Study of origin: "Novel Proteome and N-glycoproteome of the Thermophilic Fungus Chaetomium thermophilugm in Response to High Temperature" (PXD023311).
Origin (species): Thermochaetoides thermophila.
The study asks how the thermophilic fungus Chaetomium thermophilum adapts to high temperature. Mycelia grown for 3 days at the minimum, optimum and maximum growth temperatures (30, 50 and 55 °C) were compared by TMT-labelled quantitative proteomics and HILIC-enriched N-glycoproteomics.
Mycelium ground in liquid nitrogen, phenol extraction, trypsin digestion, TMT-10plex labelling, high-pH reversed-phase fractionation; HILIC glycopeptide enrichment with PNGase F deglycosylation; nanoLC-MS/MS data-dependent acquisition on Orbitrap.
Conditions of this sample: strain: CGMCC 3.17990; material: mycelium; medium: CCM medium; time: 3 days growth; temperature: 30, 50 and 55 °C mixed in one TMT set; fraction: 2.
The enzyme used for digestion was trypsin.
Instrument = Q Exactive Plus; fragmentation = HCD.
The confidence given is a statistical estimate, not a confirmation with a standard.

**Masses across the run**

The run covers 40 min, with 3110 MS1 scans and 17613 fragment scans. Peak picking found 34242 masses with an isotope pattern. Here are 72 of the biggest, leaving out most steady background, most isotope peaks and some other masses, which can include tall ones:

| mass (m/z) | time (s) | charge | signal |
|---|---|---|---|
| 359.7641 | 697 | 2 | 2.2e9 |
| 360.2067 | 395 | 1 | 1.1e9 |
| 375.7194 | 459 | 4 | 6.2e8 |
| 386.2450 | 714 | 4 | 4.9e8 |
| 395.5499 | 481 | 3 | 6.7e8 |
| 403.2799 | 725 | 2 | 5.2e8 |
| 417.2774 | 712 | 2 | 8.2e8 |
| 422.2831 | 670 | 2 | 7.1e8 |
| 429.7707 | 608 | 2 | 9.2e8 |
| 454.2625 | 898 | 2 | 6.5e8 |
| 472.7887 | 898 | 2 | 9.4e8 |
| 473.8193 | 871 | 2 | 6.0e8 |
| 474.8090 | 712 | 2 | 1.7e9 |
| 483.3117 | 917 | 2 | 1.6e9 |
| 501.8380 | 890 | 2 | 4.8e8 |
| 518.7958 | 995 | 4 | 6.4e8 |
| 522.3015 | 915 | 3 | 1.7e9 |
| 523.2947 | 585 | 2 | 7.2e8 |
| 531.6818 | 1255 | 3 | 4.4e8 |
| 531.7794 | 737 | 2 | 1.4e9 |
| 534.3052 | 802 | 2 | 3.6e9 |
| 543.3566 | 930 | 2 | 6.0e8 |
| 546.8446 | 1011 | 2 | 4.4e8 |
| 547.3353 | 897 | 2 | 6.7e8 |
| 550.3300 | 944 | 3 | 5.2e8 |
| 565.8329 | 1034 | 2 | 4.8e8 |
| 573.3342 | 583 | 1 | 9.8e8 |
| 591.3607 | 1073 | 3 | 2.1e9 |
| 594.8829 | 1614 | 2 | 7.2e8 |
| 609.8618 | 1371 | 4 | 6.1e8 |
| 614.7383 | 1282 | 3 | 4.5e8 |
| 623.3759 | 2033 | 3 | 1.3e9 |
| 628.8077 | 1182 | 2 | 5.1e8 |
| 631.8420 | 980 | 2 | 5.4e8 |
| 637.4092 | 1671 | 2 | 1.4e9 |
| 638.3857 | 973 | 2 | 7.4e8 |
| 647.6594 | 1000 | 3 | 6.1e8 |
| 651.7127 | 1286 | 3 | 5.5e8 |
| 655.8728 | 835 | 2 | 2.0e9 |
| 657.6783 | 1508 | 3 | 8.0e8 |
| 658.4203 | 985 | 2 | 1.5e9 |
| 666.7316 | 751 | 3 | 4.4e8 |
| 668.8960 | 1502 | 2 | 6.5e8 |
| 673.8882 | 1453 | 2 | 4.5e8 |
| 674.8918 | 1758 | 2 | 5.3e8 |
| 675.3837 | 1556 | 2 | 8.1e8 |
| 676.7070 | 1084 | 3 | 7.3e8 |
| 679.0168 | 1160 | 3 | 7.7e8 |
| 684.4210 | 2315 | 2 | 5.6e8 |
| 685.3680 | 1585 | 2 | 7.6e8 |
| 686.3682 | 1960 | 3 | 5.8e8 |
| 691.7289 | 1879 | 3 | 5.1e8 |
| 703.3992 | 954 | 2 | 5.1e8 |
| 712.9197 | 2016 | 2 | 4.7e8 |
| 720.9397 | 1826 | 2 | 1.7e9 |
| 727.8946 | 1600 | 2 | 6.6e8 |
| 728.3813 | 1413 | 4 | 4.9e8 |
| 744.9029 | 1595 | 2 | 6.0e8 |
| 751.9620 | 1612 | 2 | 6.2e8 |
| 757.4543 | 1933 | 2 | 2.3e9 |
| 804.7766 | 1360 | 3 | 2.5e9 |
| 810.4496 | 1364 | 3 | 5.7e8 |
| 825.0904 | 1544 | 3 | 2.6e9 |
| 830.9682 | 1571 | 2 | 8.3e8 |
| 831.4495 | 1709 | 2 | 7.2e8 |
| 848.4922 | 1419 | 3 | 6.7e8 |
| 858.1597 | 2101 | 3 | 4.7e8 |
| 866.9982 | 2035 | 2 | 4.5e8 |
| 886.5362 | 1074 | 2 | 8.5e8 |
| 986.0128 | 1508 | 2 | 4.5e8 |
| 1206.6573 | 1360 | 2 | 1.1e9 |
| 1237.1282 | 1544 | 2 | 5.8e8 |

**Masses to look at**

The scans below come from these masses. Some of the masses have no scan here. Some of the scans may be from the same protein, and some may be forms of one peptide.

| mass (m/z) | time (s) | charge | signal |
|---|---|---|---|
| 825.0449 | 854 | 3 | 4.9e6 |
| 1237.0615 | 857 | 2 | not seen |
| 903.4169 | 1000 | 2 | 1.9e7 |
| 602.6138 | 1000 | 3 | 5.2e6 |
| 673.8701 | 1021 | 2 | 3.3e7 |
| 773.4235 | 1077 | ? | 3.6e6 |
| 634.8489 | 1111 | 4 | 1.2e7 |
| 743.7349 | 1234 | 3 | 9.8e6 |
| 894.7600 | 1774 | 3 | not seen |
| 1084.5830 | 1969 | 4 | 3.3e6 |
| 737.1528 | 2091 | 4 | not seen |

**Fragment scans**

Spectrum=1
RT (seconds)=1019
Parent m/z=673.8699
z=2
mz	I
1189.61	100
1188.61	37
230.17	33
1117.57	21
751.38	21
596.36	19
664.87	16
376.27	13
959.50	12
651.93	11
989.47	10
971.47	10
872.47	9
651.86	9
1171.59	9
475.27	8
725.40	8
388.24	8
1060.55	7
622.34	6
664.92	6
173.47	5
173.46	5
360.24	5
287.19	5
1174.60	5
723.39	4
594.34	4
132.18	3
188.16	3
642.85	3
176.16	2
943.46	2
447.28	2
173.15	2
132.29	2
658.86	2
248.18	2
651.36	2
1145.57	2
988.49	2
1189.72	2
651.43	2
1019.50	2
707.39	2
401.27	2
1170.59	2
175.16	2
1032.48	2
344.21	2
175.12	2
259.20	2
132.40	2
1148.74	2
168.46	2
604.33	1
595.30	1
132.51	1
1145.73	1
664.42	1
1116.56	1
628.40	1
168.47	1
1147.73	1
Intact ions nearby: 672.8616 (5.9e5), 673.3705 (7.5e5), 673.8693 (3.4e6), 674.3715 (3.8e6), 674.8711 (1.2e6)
Ranking: no confident match

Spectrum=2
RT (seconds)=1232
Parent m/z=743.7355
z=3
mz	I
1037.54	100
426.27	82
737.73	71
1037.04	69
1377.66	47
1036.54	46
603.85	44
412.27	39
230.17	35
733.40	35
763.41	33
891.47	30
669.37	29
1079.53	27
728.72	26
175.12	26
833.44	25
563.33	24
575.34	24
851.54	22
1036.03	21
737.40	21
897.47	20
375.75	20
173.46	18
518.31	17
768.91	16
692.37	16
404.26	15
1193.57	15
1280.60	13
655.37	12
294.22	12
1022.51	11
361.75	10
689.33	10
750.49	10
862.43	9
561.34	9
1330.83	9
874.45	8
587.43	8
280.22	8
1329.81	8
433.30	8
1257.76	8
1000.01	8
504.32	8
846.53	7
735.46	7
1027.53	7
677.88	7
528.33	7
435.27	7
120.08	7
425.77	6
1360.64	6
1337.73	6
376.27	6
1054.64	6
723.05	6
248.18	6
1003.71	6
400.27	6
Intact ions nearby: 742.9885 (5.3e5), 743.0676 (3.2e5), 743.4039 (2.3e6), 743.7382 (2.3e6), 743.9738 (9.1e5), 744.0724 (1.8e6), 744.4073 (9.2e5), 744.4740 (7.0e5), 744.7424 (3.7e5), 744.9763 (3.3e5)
Ranking:
1. (tmt)-K(tmt)YTPSNGMQAEQFLR selected as M+1: 99%
What each peak is:
  426.27 b_3²⁺
  737.73 precursor-NH3³⁺
  1377.66 y_12
  603.85 b_7²⁺
  230.17 intact tag
  733.40 b_9²⁺
  763.41 y_6
  891.47 y_7
  669.37 b_8²⁺
  1079.53 y_9
  175.12 y_1
  833.44 b_11²⁺
  563.33 y_4
  575.34 b_6²⁺
  851.54 b_3
  737.40 precursor-H2O³⁺
  897.47 b_12²⁺
  375.75 b_2²⁺
  518.31 b_5²⁺
  768.91 b_10²⁺
  692.37 y_5
  1193.57 y_10
  1280.60 y_11
  294.22 b_1²⁺
  1022.51 y_8
  689.33 y_12²⁺
  750.49 b_2
  874.45 y_7-NH3
  587.43 b_1
  435.27 y_3
  120.08 imm F
  1360.64 y_12-NH3
  1337.73 b_8

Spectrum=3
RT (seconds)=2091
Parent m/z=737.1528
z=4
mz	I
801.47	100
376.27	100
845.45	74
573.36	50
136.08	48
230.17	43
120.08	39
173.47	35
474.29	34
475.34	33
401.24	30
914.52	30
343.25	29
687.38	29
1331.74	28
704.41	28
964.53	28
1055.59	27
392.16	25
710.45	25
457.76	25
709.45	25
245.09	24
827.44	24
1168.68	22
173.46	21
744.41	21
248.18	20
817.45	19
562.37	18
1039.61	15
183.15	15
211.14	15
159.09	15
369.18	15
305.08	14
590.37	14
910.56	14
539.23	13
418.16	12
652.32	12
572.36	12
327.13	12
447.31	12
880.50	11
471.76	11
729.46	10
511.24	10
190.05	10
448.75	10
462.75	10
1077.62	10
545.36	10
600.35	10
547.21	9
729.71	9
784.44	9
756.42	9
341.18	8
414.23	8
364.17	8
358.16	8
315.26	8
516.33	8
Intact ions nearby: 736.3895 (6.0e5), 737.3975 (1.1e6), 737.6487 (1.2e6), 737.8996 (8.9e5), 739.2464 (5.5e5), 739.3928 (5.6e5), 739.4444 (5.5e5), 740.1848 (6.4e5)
Ranking: not identified

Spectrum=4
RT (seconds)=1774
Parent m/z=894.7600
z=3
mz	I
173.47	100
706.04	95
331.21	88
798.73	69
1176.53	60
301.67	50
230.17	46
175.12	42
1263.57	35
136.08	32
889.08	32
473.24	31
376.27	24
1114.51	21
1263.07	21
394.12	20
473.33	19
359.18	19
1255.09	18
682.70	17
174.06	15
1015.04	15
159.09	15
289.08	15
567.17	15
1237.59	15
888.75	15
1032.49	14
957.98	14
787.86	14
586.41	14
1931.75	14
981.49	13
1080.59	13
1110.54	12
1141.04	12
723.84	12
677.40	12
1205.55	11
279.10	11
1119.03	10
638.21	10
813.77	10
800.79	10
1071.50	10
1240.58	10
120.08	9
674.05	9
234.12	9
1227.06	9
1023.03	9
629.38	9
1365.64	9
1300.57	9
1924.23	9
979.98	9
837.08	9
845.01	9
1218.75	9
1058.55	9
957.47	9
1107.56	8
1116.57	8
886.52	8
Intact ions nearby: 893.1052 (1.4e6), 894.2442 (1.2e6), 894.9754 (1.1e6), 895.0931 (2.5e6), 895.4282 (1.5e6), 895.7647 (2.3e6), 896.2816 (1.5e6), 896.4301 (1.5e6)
Ranking:
1. (ac)-MDYDALK(tmt)EQWGEVEDRDGVR: 99%
What each peak is:
  331.21 y_3
  798.73 y_18³⁺
  1176.53 b_17²⁺
  301.67 y_5²⁺
  230.17 intact tag
  175.12 y_1
  136.08 imm Y
  889.08 precursor-NH3³⁺
  473.24 y_8²⁺
  1114.51 y_10-NH3
  394.12 int DYD
  359.18 y_6²⁺
  174.06 b_1
  159.09 imm W
  289.08 b_2
  567.17 b_4
  1237.59 b_8
  888.75 precursor-H2O³⁺
  957.98 y_14-NH3²⁺
  787.86 y_13²⁺
  279.10 int DY
  1119.03 b_16²⁺
  638.21 b_5
  1023.03 y_15²⁺
  1365.64 b_9
  837.08 y_19³⁺
  1058.55 y_16²⁺
  957.47 y_14-H2O²⁺
  1107.56 y_17-NH3²⁺

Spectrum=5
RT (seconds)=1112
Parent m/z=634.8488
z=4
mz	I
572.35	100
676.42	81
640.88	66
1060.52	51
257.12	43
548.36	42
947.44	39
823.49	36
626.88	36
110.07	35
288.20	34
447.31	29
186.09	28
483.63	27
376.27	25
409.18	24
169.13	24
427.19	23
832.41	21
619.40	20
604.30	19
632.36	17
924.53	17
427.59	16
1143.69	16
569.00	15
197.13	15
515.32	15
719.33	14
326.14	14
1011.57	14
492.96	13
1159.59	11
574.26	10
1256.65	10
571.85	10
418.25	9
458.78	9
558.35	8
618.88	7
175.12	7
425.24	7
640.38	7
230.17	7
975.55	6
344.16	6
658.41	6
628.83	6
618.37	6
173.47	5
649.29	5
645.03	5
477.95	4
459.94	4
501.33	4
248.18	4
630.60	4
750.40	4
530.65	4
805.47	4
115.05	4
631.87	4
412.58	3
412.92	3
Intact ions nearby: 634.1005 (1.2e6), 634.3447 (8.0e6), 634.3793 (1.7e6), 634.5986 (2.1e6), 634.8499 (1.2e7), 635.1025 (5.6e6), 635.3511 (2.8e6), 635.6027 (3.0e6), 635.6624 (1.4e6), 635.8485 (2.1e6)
Ranking:
1. (tmt)-K(tmt)NTNLNHPVIDLDSNDLR: 99%
What each peak is:
  572.35 b_6²⁺
  640.88 b_7²⁺
  1060.52 y_9
  947.44 y_8
  110.07 imm H
  288.20 y_2
  169.13 int PV-CO
  832.41 y_7
  604.30 y_5
  632.36 b_7-NH3²⁺
  427.59 b_7³⁺
  1143.69 b_6
  569.00 b_11³⁺
  197.13 int PV
  515.32 b_5²⁺
  719.33 y_6
  492.96 b_9³⁺
  1159.59 y_10
  1256.65 y_11
  458.78 b_4²⁺
  175.12 y_1
  425.24 int PVID
  230.17 intact tag
  628.83 y_11²⁺
  645.03 b_13³⁺
  459.94 b_8³⁺
  630.60 precursor-NH3⁴⁺
  750.40 b_16³⁺
  530.65 b_10³⁺
  631.87 b_7-H2O²⁺

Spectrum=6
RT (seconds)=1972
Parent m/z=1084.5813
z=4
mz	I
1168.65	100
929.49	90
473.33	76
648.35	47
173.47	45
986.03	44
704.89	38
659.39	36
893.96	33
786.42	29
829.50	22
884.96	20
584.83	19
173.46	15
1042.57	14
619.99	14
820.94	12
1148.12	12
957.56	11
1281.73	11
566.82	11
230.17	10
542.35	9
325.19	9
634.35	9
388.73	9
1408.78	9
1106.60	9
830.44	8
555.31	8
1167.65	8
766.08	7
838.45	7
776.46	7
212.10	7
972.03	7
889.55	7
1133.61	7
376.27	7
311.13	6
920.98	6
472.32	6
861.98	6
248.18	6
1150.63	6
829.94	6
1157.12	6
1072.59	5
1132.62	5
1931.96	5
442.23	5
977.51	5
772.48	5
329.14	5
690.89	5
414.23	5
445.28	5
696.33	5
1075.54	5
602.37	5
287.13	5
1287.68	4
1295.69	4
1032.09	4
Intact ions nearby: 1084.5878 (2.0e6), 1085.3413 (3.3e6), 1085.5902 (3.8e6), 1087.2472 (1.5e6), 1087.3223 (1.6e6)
Ranking:
1. (tmt)-ALQPHIENYIYSQAILQTVSNPSGSLLPNGAGLGEPK(tmt): 90%
What each peak is:
  1168.65 y_10
  929.49 b_14²⁺
  473.33 y_2
  648.35 b_9²⁺
  986.03 b_15²⁺
  704.89 b_10²⁺
  659.39 y_4
  893.96 b_13²⁺
  786.42 b_11²⁺
  829.50 y_6
  884.96 b_13-H2O²⁺
  584.83 y_10²⁺
  1042.57 b_16²⁺
  820.94 b_12-H2O²⁺
  1148.12 b_18-H2O²⁺
  957.56 y_8
  1281.73 y_11
  566.82 b_8²⁺
  230.17 intact tag
  542.35 b_3
  325.19 int LPN
  388.73 b_5²⁺
  1408.78 b_10
  1106.60 b_17²⁺
  830.44 b_12²⁺ iso1
  555.31 int PSGSLL
  776.46 b_5
  212.10 int NP
  889.55 b_6
  376.27 y_1
  920.98 b_14-NH3²⁺
  861.98 y_16²⁺
  1150.63 y_10-H2O
  829.94 b_12²⁺
  1157.12 b_18²⁺
  1132.62 b_8
  442.23 int PSGSL
  977.51 b_15-NH3²⁺
  772.48 y_5
  329.14 int PSGS
  445.28 b_6²⁺
  602.37 y_3
  287.13 int SQA
  1295.69 b_9

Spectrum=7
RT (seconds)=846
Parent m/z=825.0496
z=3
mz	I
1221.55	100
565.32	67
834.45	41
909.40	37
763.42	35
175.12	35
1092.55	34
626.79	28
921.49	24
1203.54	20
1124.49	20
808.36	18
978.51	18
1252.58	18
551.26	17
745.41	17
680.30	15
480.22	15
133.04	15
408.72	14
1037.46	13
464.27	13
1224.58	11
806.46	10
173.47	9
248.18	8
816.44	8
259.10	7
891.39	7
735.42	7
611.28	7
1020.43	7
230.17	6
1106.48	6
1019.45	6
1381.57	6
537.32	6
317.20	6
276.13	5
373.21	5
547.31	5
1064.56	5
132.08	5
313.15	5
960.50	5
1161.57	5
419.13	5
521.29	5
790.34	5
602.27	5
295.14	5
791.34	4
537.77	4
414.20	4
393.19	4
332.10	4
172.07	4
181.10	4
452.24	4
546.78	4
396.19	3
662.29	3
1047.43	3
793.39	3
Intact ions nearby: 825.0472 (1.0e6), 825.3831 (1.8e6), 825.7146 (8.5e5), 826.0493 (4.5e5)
Ranking:
1. (tmt)-SFTPTASGNC(cam)PSQTQEASW(diox)R: 90%
What each peak is:
  1221.55 y_10
  565.32 b_3
  834.45 b_6
  909.40 y_7
  763.42 b_5
  175.12 y_1
  1092.55 b_9
  921.49 b_7
  1203.54 y_10-H2O
  1124.49 y_9
  808.36 y_6
  978.51 b_8
  1252.58 b_10
  551.26 y_4
  745.41 b_5-H2O
  680.30 y_5
  480.22 y_3
  133.04 imm C(cam)
  1037.46 y_8
  464.27 b_2
  1224.58 a_10
  806.46 a_6
  816.44 b_6-H2O
  259.10 int SGN
  891.39 y_7-H2O
  735.42 a_5
  611.28 y_10²⁺
  1020.43 y_8-NH3
  230.17 intact tag
  1106.48 y_9-H2O
  1019.45 y_8-H2O
  1381.57 y_11
  537.32 a_3
  317.20 b_1
  276.13 y_4²⁺
  547.31 b_3-H2O
  1064.56 a_9
  313.15 int PSQ
  960.50 b_8-H2O
  419.13 int SGNC(cam)
  790.34 y_6-H2O
  602.27 y_10-H2O²⁺
  295.14 int PSQ-H2O
  791.34 y_6-NH3
  414.20 int PSQT
  393.19 y_2
  332.10 int GNC(cam)
  172.07 int GN
  662.29 y_5-H2O

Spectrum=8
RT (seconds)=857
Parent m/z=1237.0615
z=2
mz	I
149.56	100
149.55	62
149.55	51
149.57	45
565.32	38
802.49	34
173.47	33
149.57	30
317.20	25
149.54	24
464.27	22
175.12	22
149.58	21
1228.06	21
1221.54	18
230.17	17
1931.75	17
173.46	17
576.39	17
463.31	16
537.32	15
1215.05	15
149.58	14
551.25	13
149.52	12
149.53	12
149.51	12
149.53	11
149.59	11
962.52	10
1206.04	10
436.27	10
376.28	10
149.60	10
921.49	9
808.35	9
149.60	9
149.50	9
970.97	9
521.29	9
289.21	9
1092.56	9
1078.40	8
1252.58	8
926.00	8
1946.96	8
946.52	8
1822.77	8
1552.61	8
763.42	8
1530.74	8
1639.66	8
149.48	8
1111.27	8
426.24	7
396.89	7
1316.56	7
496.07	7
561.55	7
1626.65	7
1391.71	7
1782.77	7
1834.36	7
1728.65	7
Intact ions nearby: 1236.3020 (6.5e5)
The same neutral mass as scan 7, at another charge and at about the same time. Recurring here: that scan's b_5, b_7, b_9, b_10, y_1, y_4, y_6 and y_10.
Ranking:
1. (tmt)-SFTPTASGNC(cam)PSQTQEASW(diox)R: 85%
What each peak is:
  565.32 b_3
  317.20 b_1
  464.27 b_2
  175.12 y_1
  1228.06 precursor-H2O²⁺
  1221.54 y_10
  230.17 intact tag
  537.32 a_3
  551.25 y_4
  436.27 a_2
  921.49 b_7
  808.35 y_6
  289.21 a_1
  1092.56 b_9
  1252.58 b_10
  763.42 b_5
  1639.66 y_14

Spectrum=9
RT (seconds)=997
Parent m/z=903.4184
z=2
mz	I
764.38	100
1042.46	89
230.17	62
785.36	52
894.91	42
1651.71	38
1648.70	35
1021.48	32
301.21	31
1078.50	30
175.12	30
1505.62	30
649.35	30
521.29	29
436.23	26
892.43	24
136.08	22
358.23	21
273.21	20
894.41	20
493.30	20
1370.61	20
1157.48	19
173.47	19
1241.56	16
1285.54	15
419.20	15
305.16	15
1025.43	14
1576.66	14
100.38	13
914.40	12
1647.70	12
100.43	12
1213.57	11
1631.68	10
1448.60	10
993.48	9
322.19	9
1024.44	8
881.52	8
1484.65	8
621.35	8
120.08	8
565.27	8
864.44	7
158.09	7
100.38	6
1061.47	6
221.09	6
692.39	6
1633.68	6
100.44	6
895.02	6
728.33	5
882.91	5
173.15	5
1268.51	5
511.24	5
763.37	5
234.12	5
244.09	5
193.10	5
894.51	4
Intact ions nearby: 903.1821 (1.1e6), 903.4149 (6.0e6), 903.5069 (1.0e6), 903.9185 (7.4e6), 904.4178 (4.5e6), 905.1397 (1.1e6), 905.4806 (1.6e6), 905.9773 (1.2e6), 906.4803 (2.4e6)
Ranking:
1. (tmt)-AGYQDQEGYENFR: 99%
What each peak is:
  764.38 b_5
  1042.46 y_8
  230.17 intact tag
  785.36 y_6
  894.91 precursor-NH3²⁺
  1021.48 b_7
  301.21 b_1
  1078.50 b_8
  175.12 y_1
  1505.62 y_12
  649.35 b_4
  521.29 b_3
  436.23 y_3
  892.43 b_6
  136.08 imm Y
  358.23 b_2
  273.21 a_1
  894.41 precursor-H2O²⁺
  493.30 a_3
  1370.61 b_10
  1157.48 y_9
  1241.56 b_9
  1285.54 y_10
  419.20 y_3-NH3
  305.16 y_2-NH3
  1025.43 y_8-NH3
  914.40 y_7
  1213.57 a_9
  1448.60 y_11
  993.48 a_7
  322.19 y_2
  1024.44 y_8-H2O
  1484.65 b_11
  621.35 a_4
  120.08 imm F
  565.27 y_4
  864.44 a_6
  158.09 y_1-NH3
  1061.47 b_8-NH3
  221.09 int GY
  728.33 y_5
  1268.51 y_10-NH3
  244.09 int QD
  193.10 int GY-CO

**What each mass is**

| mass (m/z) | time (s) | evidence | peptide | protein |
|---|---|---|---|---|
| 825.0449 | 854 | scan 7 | (tmt)-SFTPTASGNC(cam)PSQTQEASW(diox)R | Glucoamylase (G0RZA2) |
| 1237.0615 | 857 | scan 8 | (tmt)-SFTPTASGNC(cam)PSQTQEASW(diox)R | Glucoamylase (G0RZA2) |
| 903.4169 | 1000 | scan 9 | (tmt)-AGYQDQEGYENFR | Protein transport protein SEC23 (G0SGH7) |
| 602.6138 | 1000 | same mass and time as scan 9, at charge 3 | (tmt)-AGYQDQEGYENFR | Protein transport protein SEC23 (G0SGH7) |
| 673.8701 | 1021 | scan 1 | not assigned | - |
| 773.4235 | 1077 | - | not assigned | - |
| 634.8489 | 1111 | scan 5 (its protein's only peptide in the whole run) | (tmt)-K(tmt)NTNLNHPVIDLDSNDLR | lytic cellulose monooxygenase (C4-dehydrogenating) (G0RZR9) (rests on one peptide) |
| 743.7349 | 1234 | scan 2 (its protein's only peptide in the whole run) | (tmt)-K(tmt)YTPSNGMQAEQFLR selected as M+1 | Glucoamylase (G0S3E5) (rests on one peptide) |
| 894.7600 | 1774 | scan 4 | (ac)-MDYDALK(tmt)EQWGEVEDRDGVR | Protein transport protein SEC23 (G0SGH7) |
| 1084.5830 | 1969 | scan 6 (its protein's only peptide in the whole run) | (tmt)-ALQPHIENYIYSQAILQTVSNPSGSLLPNGAGLGEPK(tmt) | Glucoamylase (G0S3E5) (rests on one peptide) |
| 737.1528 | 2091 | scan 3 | not assigned | - |

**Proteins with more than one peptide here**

- Scans 2 and 6: 2 peptides of Glucoamylase (CTHT_0020730, G0S3E5, Chaetomium thermophilum). These scans cover residues 130-166 and 454-468 of its 663 residues.
- Scans 4 and 9: 2 peptides of Protein transport protein SEC23 (CTHT_0066370, G0SGH7, Chaetomium thermophilum). These scans cover residues 1-20 and 674-686 of its 773 residues.